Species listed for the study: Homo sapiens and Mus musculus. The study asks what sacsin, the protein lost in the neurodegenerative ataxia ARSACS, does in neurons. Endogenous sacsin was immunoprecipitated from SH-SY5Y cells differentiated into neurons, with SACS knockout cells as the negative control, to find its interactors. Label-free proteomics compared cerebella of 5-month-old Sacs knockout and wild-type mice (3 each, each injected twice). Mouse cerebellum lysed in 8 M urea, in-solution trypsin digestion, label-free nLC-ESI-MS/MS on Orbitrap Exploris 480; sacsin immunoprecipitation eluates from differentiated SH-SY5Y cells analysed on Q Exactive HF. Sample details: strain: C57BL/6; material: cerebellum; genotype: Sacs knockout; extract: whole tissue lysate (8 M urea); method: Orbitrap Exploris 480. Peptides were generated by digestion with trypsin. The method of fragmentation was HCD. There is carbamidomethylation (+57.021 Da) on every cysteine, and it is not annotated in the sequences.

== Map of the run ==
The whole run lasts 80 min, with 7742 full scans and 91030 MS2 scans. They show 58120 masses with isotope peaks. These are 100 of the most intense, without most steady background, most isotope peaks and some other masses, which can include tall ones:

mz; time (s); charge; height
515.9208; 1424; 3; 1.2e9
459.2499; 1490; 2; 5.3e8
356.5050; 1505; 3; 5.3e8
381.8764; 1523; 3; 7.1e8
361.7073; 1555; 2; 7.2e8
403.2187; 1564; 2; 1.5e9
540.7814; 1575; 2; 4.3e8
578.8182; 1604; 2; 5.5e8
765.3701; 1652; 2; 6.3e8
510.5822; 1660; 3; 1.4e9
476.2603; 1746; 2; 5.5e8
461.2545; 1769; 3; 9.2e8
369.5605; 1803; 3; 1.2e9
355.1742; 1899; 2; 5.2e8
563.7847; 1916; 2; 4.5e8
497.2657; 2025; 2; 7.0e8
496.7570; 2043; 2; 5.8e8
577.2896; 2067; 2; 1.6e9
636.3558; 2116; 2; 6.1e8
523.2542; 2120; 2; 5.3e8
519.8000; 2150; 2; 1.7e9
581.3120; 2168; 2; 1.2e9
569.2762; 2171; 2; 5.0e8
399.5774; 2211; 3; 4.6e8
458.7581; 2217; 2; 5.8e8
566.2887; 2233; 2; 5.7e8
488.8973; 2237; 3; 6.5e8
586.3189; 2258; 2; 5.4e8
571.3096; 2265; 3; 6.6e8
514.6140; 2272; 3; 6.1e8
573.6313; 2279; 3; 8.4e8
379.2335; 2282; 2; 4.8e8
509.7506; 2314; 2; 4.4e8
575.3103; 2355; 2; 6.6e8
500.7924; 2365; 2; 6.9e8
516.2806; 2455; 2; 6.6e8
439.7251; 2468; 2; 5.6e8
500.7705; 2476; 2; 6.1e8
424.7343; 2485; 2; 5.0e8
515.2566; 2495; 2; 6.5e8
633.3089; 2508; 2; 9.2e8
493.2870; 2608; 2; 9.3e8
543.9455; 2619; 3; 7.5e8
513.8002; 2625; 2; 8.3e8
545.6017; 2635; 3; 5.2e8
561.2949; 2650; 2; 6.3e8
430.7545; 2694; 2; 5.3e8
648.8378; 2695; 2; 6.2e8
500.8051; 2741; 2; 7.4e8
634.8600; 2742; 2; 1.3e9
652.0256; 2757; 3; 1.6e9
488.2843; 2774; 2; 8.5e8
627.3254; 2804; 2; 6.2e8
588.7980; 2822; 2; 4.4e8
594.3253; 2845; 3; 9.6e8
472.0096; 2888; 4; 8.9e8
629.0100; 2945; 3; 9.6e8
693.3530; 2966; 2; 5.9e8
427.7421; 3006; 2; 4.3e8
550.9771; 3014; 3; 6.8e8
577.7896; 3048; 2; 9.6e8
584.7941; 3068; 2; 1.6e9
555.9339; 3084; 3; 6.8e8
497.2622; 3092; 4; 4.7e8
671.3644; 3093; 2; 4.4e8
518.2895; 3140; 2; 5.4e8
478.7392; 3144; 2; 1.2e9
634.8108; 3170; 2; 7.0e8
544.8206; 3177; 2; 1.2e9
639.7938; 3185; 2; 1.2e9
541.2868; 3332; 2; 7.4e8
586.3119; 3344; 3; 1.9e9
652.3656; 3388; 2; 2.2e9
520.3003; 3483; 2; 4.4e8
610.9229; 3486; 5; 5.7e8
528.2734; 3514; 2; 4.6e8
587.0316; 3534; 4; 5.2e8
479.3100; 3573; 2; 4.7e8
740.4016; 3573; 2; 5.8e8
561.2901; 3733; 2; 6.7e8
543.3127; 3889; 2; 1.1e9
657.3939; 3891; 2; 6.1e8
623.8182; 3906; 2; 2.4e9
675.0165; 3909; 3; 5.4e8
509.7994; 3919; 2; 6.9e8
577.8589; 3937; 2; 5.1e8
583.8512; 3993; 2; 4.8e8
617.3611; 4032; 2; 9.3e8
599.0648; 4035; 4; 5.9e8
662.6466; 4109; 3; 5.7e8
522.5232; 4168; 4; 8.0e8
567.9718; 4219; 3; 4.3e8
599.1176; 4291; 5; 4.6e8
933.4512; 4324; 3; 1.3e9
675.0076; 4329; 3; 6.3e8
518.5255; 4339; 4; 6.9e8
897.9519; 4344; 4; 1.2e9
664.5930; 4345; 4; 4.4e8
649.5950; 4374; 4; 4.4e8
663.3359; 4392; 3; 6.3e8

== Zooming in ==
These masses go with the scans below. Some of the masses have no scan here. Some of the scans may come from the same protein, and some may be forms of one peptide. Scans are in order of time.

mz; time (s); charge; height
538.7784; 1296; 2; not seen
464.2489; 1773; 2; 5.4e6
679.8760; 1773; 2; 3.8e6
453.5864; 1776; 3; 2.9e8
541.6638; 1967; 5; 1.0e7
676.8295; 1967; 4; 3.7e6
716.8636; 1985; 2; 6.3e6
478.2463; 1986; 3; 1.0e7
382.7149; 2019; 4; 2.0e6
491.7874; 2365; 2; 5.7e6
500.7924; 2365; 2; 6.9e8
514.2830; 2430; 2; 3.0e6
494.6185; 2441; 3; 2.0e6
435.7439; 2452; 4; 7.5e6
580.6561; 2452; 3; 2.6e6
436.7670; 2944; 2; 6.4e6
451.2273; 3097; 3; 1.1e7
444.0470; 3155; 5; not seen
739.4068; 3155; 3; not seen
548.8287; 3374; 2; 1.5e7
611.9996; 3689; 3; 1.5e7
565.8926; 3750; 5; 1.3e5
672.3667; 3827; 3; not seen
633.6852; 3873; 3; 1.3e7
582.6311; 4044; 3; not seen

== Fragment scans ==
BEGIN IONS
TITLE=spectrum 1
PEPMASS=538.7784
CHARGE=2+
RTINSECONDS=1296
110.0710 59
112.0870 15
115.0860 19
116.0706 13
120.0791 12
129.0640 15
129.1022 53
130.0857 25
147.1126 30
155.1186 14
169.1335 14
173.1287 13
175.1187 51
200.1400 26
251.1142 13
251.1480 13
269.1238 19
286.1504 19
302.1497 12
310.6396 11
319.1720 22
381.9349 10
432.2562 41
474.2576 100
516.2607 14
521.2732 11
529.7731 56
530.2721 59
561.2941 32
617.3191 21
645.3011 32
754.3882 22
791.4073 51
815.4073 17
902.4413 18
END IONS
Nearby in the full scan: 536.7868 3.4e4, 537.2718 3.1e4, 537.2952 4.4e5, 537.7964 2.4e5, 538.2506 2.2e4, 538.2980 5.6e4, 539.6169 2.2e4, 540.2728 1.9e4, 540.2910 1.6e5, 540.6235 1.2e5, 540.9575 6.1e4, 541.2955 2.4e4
Interpreted peaks: y1 at 175.12, y3 at 319.17, y4 at 432.26, y5 at 561.29, y7 at 791.41, y8(2+) at 474.26, b2 at 286.15, b4 at 516.26, b5 at 645.30, b7 at 815.41, b8 at 902.44, b2-NH3 at 269.12, precursor-H2O(2+) at 529.77, Imm-R-NH3 at 112.09, precursor-H2O(2+) isotope at 530.27
Best match: ERMVEIGSR
Estimated probability: 0.99
From: Nucleolar transcription factor 1 (Ubtf, P25976)

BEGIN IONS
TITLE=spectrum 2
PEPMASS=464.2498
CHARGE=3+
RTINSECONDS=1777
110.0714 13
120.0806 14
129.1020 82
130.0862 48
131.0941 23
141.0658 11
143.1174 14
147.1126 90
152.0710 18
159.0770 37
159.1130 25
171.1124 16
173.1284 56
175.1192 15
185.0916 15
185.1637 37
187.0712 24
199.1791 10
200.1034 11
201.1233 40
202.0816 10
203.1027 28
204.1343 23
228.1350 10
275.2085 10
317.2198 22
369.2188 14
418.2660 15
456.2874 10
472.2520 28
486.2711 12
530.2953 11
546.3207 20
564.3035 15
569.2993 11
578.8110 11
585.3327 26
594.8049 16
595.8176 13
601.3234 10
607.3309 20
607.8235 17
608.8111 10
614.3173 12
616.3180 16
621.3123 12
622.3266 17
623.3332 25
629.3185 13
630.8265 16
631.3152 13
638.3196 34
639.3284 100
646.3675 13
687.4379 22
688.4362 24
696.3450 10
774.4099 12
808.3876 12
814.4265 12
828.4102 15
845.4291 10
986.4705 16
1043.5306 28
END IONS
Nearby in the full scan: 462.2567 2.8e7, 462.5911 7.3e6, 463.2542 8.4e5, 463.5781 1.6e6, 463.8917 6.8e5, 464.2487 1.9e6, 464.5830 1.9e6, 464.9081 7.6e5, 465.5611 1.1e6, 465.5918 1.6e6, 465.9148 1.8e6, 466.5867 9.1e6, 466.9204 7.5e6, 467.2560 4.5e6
Interpreted peaks: y1 at 147.11, y3 at 317.22, y3(2+) at 159.11, y4 at 418.27, y5 at 546.32, y10(2+) at 595.82, y11(2+) at 639.33, b2 at 201.12, b4 at 456.29, b5 at 585.33, b7 at 845.43, y1-H2O at 129.10, y1-NH3 at 130.09, y11-NH3(2+) at 630.83, b11-NH3(2+) at 614.32, a2 at 173.13, int(SVRE) at 472.25
Best match: ISVREPM(+31.99)QTGIK
Estimated probability: 0.90
From: ATP synthase F(1) complex subunit alpha, mitochondrial (Atp5f1a, Q03265)

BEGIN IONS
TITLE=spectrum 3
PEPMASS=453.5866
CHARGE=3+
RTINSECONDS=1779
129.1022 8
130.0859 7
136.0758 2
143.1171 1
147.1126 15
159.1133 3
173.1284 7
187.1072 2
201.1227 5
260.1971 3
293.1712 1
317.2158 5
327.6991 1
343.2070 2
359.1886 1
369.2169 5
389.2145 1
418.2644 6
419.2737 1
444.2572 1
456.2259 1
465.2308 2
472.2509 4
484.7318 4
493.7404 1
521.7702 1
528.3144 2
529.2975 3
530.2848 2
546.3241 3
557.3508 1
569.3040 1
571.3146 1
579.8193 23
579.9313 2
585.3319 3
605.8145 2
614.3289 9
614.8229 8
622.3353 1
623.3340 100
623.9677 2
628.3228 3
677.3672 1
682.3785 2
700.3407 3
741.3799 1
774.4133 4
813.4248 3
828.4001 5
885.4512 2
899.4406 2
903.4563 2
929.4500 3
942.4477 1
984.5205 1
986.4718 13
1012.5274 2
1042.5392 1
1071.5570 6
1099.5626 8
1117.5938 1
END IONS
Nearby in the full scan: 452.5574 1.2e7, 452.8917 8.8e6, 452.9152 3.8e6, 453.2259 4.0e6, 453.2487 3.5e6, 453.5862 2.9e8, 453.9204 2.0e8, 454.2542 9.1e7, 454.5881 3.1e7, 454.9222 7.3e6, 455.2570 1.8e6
Against scan 2, the neutral mass is about 31.99 Da lighter. Recurring here: that scan's b2, b5, y1, y3, y3(2+), y4 and y5. Moved by the same mass, divided by the ion's charge: scan 2's b7 to 813.42, y10(2+) to 579.82, y11(2+) to 623.33.
Interpreted peaks: y1 at 147.11, y2 at 260.20, y3 at 317.22, y3(2+) at 159.11, y4 at 418.26, y5 at 546.32, y6 at 677.37, y7 at 774.41, y8 at 903.46, y9(2+) at 530.28, y10(2+) at 579.82, y11(2+) at 623.33, b2 at 201.12, b5 at 585.33, b5(2+) at 293.17, b6 at 682.38, b7 at 813.42, b9 at 1042.54, b9(2+) at 521.77, b10 at 1099.56, y1-H2O at 129.10, y1-NH3 at 130.09, y5-H2O at 528.31, y5-NH3 at 529.30, y8-H2O at 885.45, y10-NH3(2+) at 571.31, y11-H2O(2+) at 614.33, y11-NH3(2+) at 614.82, a2 at 173.13, a10 at 1071.56, int(SV) at 187.11, int(SVR) at 343.21, int(SVRE) at 472.25
Best match: ISVREPMQTGIK
Estimated probability: 0.99
From: ATP synthase F(1) complex subunit alpha, mitochondrial (Atp5f1a, Q03265)

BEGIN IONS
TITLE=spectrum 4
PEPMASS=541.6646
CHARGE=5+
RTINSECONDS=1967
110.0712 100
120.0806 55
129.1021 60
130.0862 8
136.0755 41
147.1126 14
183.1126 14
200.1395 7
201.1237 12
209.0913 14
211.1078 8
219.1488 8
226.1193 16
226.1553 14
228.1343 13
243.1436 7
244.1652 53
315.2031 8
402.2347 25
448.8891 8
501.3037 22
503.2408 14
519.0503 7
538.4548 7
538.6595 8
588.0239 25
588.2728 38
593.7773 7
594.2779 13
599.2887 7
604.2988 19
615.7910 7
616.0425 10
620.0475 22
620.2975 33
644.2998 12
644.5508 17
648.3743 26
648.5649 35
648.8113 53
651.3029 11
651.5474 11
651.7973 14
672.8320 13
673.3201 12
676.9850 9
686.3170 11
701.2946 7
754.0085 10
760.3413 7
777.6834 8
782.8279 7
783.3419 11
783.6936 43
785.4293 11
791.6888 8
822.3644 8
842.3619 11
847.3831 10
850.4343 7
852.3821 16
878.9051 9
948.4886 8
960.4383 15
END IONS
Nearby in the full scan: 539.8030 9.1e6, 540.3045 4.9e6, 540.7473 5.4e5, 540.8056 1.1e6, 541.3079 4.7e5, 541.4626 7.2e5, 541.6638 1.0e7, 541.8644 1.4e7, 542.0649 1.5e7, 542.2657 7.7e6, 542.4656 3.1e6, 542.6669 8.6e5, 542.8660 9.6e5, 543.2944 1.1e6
Interpreted peaks: y1 at 147.11, y2 at 244.17, y3 at 315.20, y4 at 402.23, y5 at 501.30, y6 at 648.37, y7 at 785.43, y8 at 948.49, y10(2+) at 604.30, y11(2+) at 672.83, y11(3+) at 448.89, y12(3+) at 503.24, y14(2+) at 847.38, y15(3+) at 594.28, y20(3+) at 783.69, y22(5+) at 519.05, b2 at 228.13, b11(2+) at 599.29, b15(2+) at 878.91, b16(2+) at 960.44, b17(3+) at 686.32, y1-H2O at 129.10, y1-NH3 at 130.09, y2-H2O at 226.16, b2-NH3 at 211.11, a2 at 200.14, int(NK) at 243.14, Imm-H at 110.07, Imm-F at 120.08, Imm-Y at 136.08
Best match: INKPRAEDSGEYHCVYHFVSAPK
Estimated probability: 0.99
From: Neuroplastin (Nptn, P97300)

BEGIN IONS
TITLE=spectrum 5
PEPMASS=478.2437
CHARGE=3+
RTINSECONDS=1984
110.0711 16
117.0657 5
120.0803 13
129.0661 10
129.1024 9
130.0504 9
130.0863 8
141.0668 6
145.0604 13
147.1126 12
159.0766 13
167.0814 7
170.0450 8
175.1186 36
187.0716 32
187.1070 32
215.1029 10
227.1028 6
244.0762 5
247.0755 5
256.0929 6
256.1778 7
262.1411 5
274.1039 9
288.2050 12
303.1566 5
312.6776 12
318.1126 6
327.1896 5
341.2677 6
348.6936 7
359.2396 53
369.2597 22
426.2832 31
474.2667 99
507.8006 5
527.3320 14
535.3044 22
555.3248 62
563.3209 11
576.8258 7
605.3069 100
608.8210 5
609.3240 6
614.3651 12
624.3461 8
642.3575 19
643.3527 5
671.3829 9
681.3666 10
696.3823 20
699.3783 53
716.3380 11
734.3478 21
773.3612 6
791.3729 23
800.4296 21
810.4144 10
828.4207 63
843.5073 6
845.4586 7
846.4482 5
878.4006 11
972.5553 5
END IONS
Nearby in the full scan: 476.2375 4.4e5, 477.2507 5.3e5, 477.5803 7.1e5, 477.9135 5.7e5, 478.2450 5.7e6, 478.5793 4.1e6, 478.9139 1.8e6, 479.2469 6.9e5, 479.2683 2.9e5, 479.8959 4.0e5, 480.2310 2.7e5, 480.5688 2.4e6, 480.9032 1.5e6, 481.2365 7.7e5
Interpreted peaks: y1 at 175.12, y2 at 288.21, y3 at 359.24, y4 at 474.27, y5 at 605.31, y5(2+) at 303.16, y6 at 734.35, y7 at 791.37, y8 at 878.40, b2 at 256.18, b3 at 369.26, b4 at 426.28, b5 at 555.32, b6 at 642.36, b7 at 699.38, b8 at 828.42, y6-H2O at 716.34, y7-H2O at 773.36, b2-NH3(2+) at 120.08, b6-H2O at 624.35, b6-H2O(2+) at 312.68, b7-H2O at 681.37, b8-H2O at 810.41, a3 at 341.27, a5 at 527.33, a6 at 614.37, a7 at 671.38, a8 at 800.43, int(SG-CO) at 117.07, int(SG) at 145.06, int(GE-CO) at 159.08, int(GE) at 187.07, int(MD) at 247.08, int(GES-H2O) at 256.09, int(GES) at 274.10, int(GEM) at 318.11
Best match: RVLGESGEMDALR
Estimated probability: 0.99
From: Sodium channel protein type 2 subunit alpha (Scn2a, B1AWN6) (or a close relative)

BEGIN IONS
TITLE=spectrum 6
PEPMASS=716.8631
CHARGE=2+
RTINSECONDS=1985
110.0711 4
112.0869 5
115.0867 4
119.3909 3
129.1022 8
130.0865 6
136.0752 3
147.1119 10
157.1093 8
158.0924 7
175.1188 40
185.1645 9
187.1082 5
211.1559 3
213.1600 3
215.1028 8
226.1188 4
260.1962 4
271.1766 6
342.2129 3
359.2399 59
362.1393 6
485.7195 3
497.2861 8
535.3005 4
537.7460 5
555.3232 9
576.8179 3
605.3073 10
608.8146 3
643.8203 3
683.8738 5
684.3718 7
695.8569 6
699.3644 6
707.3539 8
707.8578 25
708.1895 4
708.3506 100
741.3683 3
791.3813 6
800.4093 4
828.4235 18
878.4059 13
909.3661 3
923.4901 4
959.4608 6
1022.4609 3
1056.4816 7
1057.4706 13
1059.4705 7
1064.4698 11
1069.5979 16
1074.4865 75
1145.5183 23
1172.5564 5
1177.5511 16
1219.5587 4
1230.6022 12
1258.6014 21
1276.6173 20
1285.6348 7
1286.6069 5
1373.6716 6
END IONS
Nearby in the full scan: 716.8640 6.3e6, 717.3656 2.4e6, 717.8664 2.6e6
The same neutral mass as scan 5, at another charge and at about the same time. Shared peaks include that scan's b5, b8, y1, y3, y5, y7 and y8.
Interpreted peaks: y1 at 175.12, y3 at 359.24, y5 at 605.31, y7 at 791.38, y8 at 878.41, y10 at 1064.47, y11 at 1177.55, y12 at 1276.62, b5 at 555.32, b8 at 828.42, b9 at 959.46, b10 at 1074.49, b10(2+) at 537.75, b11 at 1145.52, b12 at 1258.60, y1-H2O at 157.11, y1-NH3 at 158.09, y2-NH3 at 271.18, y3-NH3 at 342.21, b10-H2O at 1056.48, b10-NH3 at 1057.47, precursor-H2O(2+) at 707.86, precursor-NH3(2+) at 708.35, int(VL-CO) at 185.16, int(VL) at 213.16, Imm-R-NH3 at 112.09
Best match: RVLGESGEMDALR
Estimated probability: 0.99
From: Sodium channel protein type 2 subunit alpha (Scn2a, B1AWN6) (or a close relative)

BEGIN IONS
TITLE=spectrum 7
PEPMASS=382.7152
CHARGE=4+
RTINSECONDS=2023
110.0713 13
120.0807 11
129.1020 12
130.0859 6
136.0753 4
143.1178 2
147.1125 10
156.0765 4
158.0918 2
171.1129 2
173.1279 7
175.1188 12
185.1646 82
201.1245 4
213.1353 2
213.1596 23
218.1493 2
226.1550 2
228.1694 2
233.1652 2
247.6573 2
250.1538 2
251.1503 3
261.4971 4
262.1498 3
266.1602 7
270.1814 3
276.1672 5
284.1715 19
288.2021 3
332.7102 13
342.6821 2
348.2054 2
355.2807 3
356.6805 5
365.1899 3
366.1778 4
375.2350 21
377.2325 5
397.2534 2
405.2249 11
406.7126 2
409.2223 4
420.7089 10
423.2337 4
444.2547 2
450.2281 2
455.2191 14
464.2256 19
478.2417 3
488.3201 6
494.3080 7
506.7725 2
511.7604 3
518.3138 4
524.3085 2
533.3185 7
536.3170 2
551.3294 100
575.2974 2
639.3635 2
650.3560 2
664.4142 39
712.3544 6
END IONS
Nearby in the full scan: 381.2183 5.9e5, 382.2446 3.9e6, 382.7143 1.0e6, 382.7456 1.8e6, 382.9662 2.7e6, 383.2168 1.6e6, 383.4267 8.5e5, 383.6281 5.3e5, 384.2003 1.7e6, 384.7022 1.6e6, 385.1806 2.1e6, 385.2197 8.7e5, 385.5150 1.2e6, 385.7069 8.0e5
Interpreted peaks: y1 at 175.12, y2 at 288.20, y3 at 375.24, y4 at 488.32, b4 at 478.24, b5 at 575.30, b6 at 712.35, b6(2+) at 356.68, b7(2+) at 420.71, b8(2+) at 464.23, y1-NH3 at 158.09, b8-H2O(2+) at 455.22, b9-H2O(2+) at 511.76, Imm-H at 110.07, Imm-F at 120.08
Best match: RFSSPHQSLLSIR
Estimated probability: 0.99
From: Sodium channel protein type 2 subunit alpha (Scn2a, B1AWN6)

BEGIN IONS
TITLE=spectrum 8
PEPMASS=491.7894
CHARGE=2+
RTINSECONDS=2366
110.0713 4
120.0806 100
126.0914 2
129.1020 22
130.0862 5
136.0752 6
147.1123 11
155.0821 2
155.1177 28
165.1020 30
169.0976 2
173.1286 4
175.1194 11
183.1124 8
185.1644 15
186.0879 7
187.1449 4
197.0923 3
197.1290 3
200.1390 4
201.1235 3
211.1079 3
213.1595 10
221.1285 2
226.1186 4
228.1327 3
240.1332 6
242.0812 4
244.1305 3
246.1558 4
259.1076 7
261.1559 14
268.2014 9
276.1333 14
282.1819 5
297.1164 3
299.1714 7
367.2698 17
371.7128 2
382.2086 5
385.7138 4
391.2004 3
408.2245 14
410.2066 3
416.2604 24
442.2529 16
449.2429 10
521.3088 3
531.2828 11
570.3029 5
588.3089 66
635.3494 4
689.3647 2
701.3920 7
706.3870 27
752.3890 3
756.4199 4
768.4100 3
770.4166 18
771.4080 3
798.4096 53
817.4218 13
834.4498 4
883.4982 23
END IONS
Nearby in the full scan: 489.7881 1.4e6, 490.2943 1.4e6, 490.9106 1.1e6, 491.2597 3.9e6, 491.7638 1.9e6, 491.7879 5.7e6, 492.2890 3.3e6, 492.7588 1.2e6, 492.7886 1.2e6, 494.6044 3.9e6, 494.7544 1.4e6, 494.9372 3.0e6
Interpreted peaks: y1 at 175.12, y2 at 246.16, y4 at 416.26, y5 at 531.28, y6 at 588.31, y7 at 701.39, y8 at 770.42, y8(2+) at 385.71, y9 at 883.50, y9(2+) at 442.25, b2 at 213.16, b3 at 282.18, y6-H2O at 570.30, a2 at 185.16, int(S(-18.01)IG) at 240.13
Best match: VLS(-18.01)IGDGIAR
Estimated probability: 0.90
From: ATP synthase F(1) complex subunit alpha, mitochondrial (Atp5f1a, Q03265)

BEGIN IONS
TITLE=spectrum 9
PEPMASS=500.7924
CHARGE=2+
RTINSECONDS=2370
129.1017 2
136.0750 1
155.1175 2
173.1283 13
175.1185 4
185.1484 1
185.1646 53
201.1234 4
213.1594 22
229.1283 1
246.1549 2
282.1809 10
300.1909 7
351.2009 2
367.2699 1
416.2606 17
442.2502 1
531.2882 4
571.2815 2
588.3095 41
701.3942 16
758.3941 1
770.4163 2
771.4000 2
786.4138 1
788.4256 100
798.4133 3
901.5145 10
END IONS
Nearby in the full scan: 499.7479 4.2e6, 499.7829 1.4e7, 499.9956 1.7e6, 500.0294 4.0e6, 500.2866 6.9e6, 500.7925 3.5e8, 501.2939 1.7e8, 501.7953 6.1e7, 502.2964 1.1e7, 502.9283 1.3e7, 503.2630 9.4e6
Relative to scan 8, the neutral mass is about 18.01 Da heavier. The peaks in common include that scan's b2, y1, y2, y4, y5, y6 and y7. Moved by the same mass: that scan's b3 to 300.19, y8 to 788.43, y9 to 901.51.
Interpreted peaks: y1 at 175.12, y2 at 246.15, y4 at 416.26, y5 at 531.29, y6 at 588.31, y7 at 701.39, y7(2+) at 351.20, y8 at 788.43, y9 at 901.51, b2 at 213.16, b3 at 300.19, y2-NH3 at 229.13, y6-NH3 at 571.28, y8-H2O at 770.42, y8-NH3 at 771.40, y9-H2O(2+) at 442.25, b3-H2O at 282.18, a2 at 185.16, int(LS-CO) at 173.13, int(LS) at 201.12
Best match: VLSIGDGIAR
Estimated probability: 0.99
From: ATP synthase F(1) complex subunit alpha, mitochondrial (Atp5f1a, Q03265)

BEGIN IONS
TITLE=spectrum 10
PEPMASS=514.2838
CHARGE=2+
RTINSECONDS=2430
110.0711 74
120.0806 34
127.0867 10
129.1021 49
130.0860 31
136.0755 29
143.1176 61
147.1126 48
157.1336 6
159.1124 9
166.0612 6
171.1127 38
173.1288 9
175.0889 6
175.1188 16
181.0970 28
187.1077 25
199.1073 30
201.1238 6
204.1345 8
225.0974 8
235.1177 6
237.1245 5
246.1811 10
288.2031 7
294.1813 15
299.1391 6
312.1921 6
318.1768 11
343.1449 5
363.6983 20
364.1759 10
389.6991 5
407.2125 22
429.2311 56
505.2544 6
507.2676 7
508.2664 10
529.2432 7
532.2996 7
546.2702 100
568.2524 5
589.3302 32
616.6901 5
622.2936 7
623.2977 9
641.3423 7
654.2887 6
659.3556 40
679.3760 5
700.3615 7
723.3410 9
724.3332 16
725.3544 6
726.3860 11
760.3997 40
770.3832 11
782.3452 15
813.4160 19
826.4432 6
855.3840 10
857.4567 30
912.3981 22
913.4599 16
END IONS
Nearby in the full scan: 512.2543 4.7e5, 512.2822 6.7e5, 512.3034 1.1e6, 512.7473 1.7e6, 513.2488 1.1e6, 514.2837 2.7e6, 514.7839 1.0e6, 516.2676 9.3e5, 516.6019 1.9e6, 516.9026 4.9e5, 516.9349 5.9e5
Interpreted peaks: y1 at 147.11, y2 at 204.13, y3 at 318.18, y5 at 546.27, y6 at 659.36, y7 at 760.40, y8 at 857.46, y8(2+) at 429.23, b2 at 171.11, y1-H2O at 129.10, y1-NH3 at 130.09, y2-NH3 at 187.11, y5-NH3 at 529.24, a2 at 143.12, int(PT-H2O) at 181.10, int(PT) at 199.11, int(IPT-H2O) at 294.18, int(IPT) at 312.19, int(PMN) at 343.14
Best match: GIPTLPMNGK
Estimated probability: 0.99
From: Sodium channel protein type 2 subunit alpha (Scn2a, B1AWN6)

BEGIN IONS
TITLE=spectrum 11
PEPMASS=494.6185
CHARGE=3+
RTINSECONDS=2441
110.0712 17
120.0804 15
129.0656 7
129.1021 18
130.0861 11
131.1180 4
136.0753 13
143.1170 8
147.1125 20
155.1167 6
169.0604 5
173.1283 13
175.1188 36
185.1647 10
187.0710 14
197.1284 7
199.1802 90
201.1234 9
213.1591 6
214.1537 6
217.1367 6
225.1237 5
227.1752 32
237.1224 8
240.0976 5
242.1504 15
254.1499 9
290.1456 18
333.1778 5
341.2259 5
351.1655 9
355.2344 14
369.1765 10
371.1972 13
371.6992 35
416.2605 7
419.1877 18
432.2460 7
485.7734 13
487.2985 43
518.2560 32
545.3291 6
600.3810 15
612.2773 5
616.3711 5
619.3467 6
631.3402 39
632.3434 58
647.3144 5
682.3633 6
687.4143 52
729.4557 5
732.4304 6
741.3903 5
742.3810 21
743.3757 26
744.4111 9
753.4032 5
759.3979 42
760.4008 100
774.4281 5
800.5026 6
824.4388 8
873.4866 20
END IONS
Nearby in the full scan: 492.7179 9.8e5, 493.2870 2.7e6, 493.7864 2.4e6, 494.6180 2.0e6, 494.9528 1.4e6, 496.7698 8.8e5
Interpreted peaks: y1 at 147.11, y3 at 333.18, y4 at 432.25, y5 at 545.33, y7 at 729.46, b7 at 682.36, b8 at 753.40, b9 at 824.44, y1-H2O at 129.10, y1-NH3 at 130.09
Best match: RPNGVSAAALLVGEK
Estimated probability: 0.90
From: Splicing factor C9orf78 homolog (Q3TQI7)
Likely interfering peptide: LLQLVEDR/2 at m/z 493.29, with y1 at 175.12, b2 at 227.18, y2 at 290.15, b3 at 355.23, y3 at 419.19, y4 at 518.26, y5 at 631.34, y6 at 759.40

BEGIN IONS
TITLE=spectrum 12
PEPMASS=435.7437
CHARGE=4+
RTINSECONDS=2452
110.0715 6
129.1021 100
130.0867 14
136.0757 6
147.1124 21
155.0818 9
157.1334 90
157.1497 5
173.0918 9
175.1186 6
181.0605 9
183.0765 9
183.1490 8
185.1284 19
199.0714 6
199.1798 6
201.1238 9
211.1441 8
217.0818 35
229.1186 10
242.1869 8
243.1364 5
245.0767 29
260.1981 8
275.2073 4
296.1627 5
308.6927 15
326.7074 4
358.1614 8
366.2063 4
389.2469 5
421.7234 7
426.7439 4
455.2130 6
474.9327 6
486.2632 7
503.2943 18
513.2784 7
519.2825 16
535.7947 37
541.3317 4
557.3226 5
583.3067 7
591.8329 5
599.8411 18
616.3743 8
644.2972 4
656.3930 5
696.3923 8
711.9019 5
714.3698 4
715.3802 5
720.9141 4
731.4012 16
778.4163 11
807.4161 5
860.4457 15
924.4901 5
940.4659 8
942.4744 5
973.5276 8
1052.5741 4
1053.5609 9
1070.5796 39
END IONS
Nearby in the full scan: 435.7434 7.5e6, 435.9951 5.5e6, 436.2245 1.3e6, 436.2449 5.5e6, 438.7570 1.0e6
Interpreted peaks: y1 at 147.11, y2 at 275.21, y3 at 389.25, y4 at 503.29, y5 at 616.37, y5(2+) at 308.69, y6 at 731.40, y6(2+) at 366.21, y7 at 860.45, y8 at 973.53, y9 at 1070.58, y9(2+) at 535.79, y10(2+) at 599.84, y11(2+) at 656.39, y12(2+) at 720.91, y13(2+) at 778.42, y13(3+) at 519.28, b2 at 185.13, y1-H2O at 129.10, y1-NH3 at 130.09, y4-NH3 at 486.26, y6-NH3 at 714.37, y7-H2O(2+) at 421.72, y9-H2O at 1052.57, y9-NH3 at 1053.56, y12-H2O(2+) at 711.90, a2 at 157.13, int(PL-CO) at 183.15, int(LD-CO) at 201.12, int(PL) at 211.14, int(DE-CO) at 217.08, int(LD) at 229.12, int(IK) at 242.19, int(DE) at 245.08, int(LDE) at 358.16, int(PLED) at 455.21
Best match: ALDEIKPLEDLNNKK
Estimated probability: 0.99
From: Sodium channel protein type 2 subunit alpha (Scn2a, B1AWN6)

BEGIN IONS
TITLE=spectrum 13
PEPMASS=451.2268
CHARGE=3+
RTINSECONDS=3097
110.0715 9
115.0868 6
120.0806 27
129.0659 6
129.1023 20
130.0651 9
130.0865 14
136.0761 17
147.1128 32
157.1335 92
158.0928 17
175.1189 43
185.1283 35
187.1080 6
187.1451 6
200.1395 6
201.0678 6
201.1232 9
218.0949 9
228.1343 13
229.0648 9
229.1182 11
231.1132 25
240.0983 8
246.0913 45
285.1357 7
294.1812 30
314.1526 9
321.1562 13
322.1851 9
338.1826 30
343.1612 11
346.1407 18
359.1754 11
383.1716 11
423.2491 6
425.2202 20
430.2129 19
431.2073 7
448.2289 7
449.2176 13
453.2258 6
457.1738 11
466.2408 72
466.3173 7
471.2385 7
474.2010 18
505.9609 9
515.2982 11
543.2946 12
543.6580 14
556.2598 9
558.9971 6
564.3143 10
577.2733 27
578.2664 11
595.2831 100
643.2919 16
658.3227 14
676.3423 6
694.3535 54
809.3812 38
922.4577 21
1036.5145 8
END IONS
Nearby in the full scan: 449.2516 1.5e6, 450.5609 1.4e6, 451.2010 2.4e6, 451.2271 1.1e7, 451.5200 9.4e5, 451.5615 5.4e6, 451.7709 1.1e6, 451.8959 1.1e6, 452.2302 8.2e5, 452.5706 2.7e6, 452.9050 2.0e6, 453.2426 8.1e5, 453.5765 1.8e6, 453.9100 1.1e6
Interpreted peaks: y1 at 175.12, y2 at 338.18, y3 at 466.24, y4 at 595.28, y5 at 694.35, y6 at 809.38, y7 at 922.46, y8 at 1036.51, b2 at 185.13, b4 at 430.21, b5 at 543.29, b6 at 658.32, y1-NH3 at 158.09, y2-NH3 at 321.16, y3-H2O at 448.23, y3-NH3 at 449.22, y4-H2O at 577.27, y5-H2O at 676.34, y7-NH3(2+) at 453.23, a2 at 157.13, a5 at 515.30, int(NL-CO) at 200.14, int(LD-CO) at 201.12, int(MN-CO) at 218.09, int(NL) at 228.13, int(LD) at 229.12, int(MN) at 246.09, int(NLD) at 343.16, int(IMN) at 359.18, int(MNLD) at 474.20, Imm-Y at 136.08
Best match: AIMNLDVEQYR
Estimated probability: 0.99
From: Glycerol-3-phosphate dehydrogenase, mitochondrial (Gpd2, Q64521)

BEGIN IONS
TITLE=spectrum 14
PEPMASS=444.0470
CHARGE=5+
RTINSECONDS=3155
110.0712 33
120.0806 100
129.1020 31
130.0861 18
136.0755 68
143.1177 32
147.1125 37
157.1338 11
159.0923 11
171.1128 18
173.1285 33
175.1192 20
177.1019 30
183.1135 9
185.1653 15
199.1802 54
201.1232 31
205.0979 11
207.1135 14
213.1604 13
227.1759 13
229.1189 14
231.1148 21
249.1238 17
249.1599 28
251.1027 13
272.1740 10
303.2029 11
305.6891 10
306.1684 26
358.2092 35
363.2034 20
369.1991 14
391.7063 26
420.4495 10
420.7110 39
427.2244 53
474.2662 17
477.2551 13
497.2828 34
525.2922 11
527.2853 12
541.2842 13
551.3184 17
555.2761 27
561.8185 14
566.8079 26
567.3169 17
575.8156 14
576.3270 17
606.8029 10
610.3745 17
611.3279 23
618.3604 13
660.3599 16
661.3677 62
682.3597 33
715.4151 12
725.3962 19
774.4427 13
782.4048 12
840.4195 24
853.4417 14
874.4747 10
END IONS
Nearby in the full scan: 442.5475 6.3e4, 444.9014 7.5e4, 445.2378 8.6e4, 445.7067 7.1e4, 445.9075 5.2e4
Interpreted peaks: y1 at 147.11, y3 at 303.20, y5 at 497.28, y6(2+) at 305.69, y7 at 725.40, y7(2+) at 363.20, y8 at 840.42, y8(2+) at 420.71, y9(2+) at 477.26, b8(2+) at 525.29, b9(2+) at 575.82, y1-H2O at 129.10, y1-NH3 at 130.09, b4-H2O(2+) at 272.17, b9-H2O(2+) at 566.81, a2 at 249.16, Imm-H at 110.07, Imm-Y at 136.08
Best match: YIRKPIDYTILDDIGHGVK
Estimated probability: 0.99
From: Abl interactor 2 (Abi2, P62484)

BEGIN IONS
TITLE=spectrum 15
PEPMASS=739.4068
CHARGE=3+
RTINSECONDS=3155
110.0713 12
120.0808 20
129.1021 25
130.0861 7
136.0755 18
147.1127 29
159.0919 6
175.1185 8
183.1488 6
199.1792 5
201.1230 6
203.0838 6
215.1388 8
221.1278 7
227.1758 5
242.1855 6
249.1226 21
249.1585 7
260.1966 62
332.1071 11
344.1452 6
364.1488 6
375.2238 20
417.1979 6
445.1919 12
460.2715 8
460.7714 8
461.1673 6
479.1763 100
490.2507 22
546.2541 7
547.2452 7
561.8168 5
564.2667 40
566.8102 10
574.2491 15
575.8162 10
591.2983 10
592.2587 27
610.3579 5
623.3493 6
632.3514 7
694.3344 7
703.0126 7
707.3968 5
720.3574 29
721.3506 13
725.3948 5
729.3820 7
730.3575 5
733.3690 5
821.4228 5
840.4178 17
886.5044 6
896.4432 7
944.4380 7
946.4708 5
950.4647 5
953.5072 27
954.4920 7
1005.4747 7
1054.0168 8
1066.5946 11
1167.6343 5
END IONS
Same neutral mass as scan 14, at another charge and at about the same time. Shared peaks include that scan's b9(2+), y1, y7 and y8.
Interpreted peaks: y1 at 147.11, y6 at 610.36, y7 at 725.39, y8 at 840.42, y9 at 953.51, y10 at 1066.59, y11 at 1167.63, b7 at 886.50, b9(2+) at 575.82, b10(2+) at 632.35, y1-H2O at 129.10, y1-NH3 at 130.09, y7-H2O at 707.40, b9-H2O(2+) at 566.81, b10-H2O(2+) at 623.35, a2 at 249.16, int(LDD) at 344.15, Imm-H at 110.07, Imm-Y at 136.08
Best match: YIRKPIDYTILDDIGHGVK
Estimated probability: 0.90
From: Abl interactor 2 (Abi2, P62484)

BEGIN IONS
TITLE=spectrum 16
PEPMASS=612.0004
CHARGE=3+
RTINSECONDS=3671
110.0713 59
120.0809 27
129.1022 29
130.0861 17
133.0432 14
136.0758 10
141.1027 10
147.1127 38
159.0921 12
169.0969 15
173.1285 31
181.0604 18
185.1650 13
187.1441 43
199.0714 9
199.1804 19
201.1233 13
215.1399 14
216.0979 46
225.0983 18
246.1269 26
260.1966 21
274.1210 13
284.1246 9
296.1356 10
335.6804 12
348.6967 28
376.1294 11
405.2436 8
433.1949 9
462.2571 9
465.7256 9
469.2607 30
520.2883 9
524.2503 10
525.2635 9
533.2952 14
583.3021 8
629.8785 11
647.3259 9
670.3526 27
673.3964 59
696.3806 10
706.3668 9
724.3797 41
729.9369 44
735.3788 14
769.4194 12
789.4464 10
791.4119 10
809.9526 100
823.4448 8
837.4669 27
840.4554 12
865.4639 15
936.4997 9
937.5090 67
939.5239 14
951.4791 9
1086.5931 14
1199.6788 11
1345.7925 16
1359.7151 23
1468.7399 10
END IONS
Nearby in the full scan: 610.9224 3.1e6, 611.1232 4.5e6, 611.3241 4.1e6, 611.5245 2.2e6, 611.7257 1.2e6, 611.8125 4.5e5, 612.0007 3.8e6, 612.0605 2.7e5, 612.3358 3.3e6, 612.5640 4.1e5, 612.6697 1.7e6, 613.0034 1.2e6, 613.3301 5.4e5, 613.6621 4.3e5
Interpreted peaks: y1 at 147.11, y2 at 260.20, y7 at 789.45, y11(2+) at 629.88, y12 at 1345.79, y12(2+) at 673.40, y13(2+) at 729.94, y14(2+) at 809.95, b2 at 216.10, b3 at 376.13, y1-H2O at 129.10, y1-NH3 at 130.09, y15-NH3(2+) at 865.46, b2-NH3 at 199.07, Imm-F at 120.08, Imm-C(cam) at 133.04
Best match: SQCLSTLVRPVFGELK
Estimated probability: 0.90
From: Serine/threonine-protein kinase 25 (Stk25, Q9Z2W1)
Likely interfering peptide: LLSHCLLVTLASHHPADFTPAVHASLDK/5 at m/z 610.92, with y4 at 462.26, y5 at 533.30, y6 at 670.35, b6 at 724.38, y7 at 769.42, b7 at 837.47, y8 at 840.46, y9 at 937.51, y14 at 1468.74

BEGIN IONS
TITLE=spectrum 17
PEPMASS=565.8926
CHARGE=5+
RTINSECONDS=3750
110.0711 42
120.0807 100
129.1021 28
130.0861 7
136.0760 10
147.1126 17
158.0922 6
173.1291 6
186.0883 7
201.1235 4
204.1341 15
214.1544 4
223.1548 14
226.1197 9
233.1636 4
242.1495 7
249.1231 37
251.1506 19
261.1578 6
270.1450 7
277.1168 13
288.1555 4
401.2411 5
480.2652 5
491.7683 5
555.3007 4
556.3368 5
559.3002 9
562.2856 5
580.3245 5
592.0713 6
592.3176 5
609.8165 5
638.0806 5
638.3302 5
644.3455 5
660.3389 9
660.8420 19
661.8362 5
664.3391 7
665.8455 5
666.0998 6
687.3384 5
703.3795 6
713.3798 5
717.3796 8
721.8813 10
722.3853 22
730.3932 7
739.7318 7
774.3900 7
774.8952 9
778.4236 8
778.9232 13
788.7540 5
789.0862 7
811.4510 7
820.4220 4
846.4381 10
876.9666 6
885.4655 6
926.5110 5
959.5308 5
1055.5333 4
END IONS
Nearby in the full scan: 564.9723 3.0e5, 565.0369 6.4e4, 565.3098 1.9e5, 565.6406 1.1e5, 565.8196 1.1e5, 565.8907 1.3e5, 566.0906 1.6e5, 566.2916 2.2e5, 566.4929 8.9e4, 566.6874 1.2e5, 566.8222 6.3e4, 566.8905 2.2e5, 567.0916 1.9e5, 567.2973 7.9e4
Interpreted peaks: y1 at 147.11, y2 at 204.13, y5 at 562.29, y8 at 846.44, y9 at 959.53, y9(2+) at 480.27, y11(2+) at 580.32, y12(2+) at 644.35, y15(2+) at 820.42, y16(2+) at 876.97, y17(2+) at 926.51, y20(3+) at 739.73, y21(3+) at 788.75, b2 at 277.12, y1-H2O at 129.10, y1-NH3 at 130.09, a2 at 249.12, int(NA-CO) at 158.09, int(IS-CO) at 173.13, int(NA) at 186.09, int(IS) at 201.12, int(FL-CO) at 233.16, int(FL) at 261.16, Imm-H at 110.07, Imm-F at 120.08, y21(3+) isotope at 789.09
Best match: FENAFLS(+27.99)HVISQHQSLLGNIRSDGK
Estimated probability: 0.80
From: ATP synthase F(1) complex subunit alpha, mitochondrial (Atp5f1a, Q03265), if the peptide is right

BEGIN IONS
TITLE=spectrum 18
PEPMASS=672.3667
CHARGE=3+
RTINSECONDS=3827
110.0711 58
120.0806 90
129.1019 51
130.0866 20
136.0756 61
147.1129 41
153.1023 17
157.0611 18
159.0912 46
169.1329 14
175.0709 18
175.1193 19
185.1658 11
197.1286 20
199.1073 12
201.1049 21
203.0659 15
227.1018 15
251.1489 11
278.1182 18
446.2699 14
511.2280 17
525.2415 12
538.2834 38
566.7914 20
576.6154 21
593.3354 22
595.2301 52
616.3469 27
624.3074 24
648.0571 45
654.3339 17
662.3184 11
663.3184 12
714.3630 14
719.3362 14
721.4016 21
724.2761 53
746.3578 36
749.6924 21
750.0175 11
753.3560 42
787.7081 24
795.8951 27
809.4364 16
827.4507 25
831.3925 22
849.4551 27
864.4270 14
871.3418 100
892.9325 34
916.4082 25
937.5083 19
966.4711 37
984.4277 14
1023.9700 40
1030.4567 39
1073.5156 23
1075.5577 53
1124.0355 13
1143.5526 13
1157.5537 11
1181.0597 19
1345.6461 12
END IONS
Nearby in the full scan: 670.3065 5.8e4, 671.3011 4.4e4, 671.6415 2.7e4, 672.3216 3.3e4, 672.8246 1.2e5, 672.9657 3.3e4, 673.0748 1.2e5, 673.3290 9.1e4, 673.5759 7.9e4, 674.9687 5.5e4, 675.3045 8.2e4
Interpreted peaks: y1 at 175.12, y4 at 446.27, y5 at 593.34, y6 at 721.40, y7 at 849.46, y9 at 1075.56, y9(2+) at 538.28, b6 at 714.36, b7 at 827.45, b7-H2O at 809.44, Imm-F at 120.08
Best match: EKLEDVLIPEQQFTLGR
Estimated probability: 0.99
From: Tyrosine-protein kinase receptor TYRO3 (TYRO3, Q06418, Homo sapiens)

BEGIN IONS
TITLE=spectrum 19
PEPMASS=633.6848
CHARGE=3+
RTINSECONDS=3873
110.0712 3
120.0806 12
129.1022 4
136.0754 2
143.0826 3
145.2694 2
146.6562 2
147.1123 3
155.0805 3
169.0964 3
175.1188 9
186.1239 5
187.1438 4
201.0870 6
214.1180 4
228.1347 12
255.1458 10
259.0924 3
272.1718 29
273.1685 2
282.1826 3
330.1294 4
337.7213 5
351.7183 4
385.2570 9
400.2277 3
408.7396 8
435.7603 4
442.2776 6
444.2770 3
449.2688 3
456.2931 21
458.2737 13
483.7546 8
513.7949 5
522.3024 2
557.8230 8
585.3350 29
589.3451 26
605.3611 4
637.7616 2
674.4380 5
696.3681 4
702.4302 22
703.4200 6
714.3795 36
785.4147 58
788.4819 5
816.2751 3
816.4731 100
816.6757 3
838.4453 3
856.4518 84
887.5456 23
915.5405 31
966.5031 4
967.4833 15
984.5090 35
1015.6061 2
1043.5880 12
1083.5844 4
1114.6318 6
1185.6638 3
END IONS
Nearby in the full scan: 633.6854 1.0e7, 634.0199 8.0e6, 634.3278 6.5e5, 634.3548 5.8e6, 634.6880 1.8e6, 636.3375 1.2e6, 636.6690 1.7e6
Interpreted peaks: y1 at 175.12, y2 at 272.17, y3 at 385.26, y4 at 456.29, y5 at 585.34, y6 at 714.38, y7 at 785.41, y8 at 856.45, y9 at 984.51, y10 at 1083.58, b3(2+) at 186.12, b4 at 442.28, b5 at 589.35, b6 at 702.43, b6(2+) at 351.72, b7 at 816.47, b7(2+) at 408.74, b8 at 915.54, b8(2+) at 458.27, b9(2+) at 522.30, b10 at 1114.63, b10(2+) at 557.82, b11 at 1185.66, y2-NH3 at 255.15, y6-H2O at 696.37, y8-H2O at 838.45, y9-H2O at 966.50, y9-NH3 at 967.48, y9-H2O(2+) at 483.75, b7-NH3(2+) at 400.23, b8-H2O(2+) at 449.27, b9-NH3(2+) at 513.79, a6 at 674.44, a7 at 788.48, a8 at 887.55, int(AA) at 143.08, int(AE) at 201.09, int(NV) at 214.12, int(LN) at 228.13, int(EE) at 259.09, int(ALP) at 282.18, int(AEE) at 330.13, Imm-F at 120.08
Best match: TRLAFLNVQAAEEALPR
Estimated probability: 0.99
From: Glycerol-3-phosphate dehydrogenase, mitochondrial (Gpd2, Q64521)

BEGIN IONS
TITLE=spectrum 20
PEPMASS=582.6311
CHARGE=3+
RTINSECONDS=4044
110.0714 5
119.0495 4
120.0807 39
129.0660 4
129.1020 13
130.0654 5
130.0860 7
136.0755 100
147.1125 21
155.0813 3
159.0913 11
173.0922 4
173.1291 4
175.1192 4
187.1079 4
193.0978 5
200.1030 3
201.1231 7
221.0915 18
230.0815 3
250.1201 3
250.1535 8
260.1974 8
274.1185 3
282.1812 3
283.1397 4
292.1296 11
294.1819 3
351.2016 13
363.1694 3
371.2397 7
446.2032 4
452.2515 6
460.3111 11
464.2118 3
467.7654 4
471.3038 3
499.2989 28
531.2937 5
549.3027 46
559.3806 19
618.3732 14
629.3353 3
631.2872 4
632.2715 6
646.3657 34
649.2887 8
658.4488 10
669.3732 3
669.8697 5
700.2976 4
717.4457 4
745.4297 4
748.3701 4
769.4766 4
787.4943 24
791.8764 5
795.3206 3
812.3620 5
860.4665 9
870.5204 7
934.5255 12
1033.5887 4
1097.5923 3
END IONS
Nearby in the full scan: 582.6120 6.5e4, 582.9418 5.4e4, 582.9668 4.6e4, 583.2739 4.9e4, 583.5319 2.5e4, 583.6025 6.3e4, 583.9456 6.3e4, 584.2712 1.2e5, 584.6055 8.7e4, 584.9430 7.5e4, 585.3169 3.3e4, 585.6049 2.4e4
Interpreted peaks: y1 at 147.11, y2 at 260.20, y4 at 460.31, y5 at 559.38, y6 at 658.45, y7 at 787.49, y8 at 934.53, y8(2+) at 467.77, y9 at 1097.59, y9(2+) at 549.30, b2 at 221.09, b3 at 292.13, b4 at 363.17, b5 at 464.21, b7 at 649.29, b8 at 812.36, y1-H2O at 129.10, y1-NH3 at 130.09, y7-H2O at 769.48, y9-CH4SO at 1033.59, b3-H2O at 274.12, b5-H2O at 446.20, b7-H2O at 631.29, b7-NH3 at 632.27, b8-NH3 at 795.32, a2 at 193.10, int(GA) at 129.07, int(AT-H2O) at 155.08, int(AT) at 173.09, int(SL-CO) at 173.13, int(VS) at 187.11, int(GAA) at 200.10, int(SL) at 201.12, Imm-Y at 136.08
Best match: YGAATANYM(+15.99)EVVSLLK
Estimated probability: 0.99
From: Glycerol-3-phosphate dehydrogenase, mitochondrial (Gpd2, Q64521)

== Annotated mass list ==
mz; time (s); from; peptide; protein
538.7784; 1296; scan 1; ERMVEIGSR; Ubtf
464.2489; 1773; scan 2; ISVREPM(+31.99)QTGIK; Atp5f1a
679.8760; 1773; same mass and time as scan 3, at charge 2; ISVREPMQTGIK; Atp5f1a
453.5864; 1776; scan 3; ISVREPMQTGIK; Atp5f1a
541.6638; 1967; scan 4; INKPRAEDSGEYHCVYHFVSAPK; Nptn
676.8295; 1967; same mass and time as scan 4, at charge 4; INKPRAEDSGEYHCVYHFVSAPK; Nptn
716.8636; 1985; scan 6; RVLGESGEMDALR; Scn2a (or a close relative)
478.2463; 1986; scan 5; RVLGESGEMDALR; Scn2a (or a close relative)
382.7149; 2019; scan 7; RFSSPHQSLLSIR; Scn2a
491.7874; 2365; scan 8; VLS(-18.01)IGDGIAR; Atp5f1a
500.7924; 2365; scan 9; VLSIGDGIAR; Atp5f1a
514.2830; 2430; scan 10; GIPTLPMNGK; Scn2a
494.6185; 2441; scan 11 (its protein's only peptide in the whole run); RPNGVSAAALLVGEK; Splicing factor C9orf78 homolog (Q3TQI7) (rests on one peptide)
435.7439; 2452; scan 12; ALDEIKPLEDLNNKK; Scn2a
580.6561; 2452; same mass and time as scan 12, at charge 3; ALDEIKPLEDLNNKK; Scn2a
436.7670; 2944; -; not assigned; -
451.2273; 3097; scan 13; AIMNLDVEQYR; Gpd2
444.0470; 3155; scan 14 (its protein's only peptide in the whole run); YIRKPIDYTILDDIGHGVK; Abi2 (rests on one peptide)
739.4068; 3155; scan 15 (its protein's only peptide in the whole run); YIRKPIDYTILDDIGHGVK; Abi2 (rests on one peptide)
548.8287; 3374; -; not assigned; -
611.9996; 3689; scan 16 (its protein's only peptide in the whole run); SQCLSTLVRPVFGELK; Stk25 (rests on one peptide)
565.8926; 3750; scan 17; FENAFLS(+27.99)HVISQHQSLLGNIRSDGK (uncertain); Atp5f1a, if the peptide is right
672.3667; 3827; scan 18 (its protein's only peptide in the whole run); EKLEDVLIPEQQFTLGR; TYRO3 (rests on one peptide)
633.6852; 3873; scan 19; TRLAFLNVQAAEEALPR; Gpd2
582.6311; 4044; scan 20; YGAATANYM(+15.99)EVVSLLK; Gpd2

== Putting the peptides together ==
- Scans 2, 3, 8 and 9: 2 peptides of ATP synthase F(1) complex subunit alpha, mitochondrial (Atp5f1a, Q03265). These scans cover residues 74-83 and 183-194 of its 553 residues. Scan 17 may belong here too.
- Scans 5, 6, 7, 10 and 12: 4 peptides of Sodium channel protein type 2 subunit alpha (Scn2a, B1AWN6). These scans cover residues 551-563, 634-643, 1036-1050 and 1865-1877 of its 2006 residues. 1 of the peptides could also come from a close relative.
- Scans 13, 19 and 20: 3 peptides of Glycerol-3-phosphate dehydrogenase, mitochondrial (Gpd2, Q64521). These scans cover residues 125-135, 239-254 and 556-572 of its 727 residues.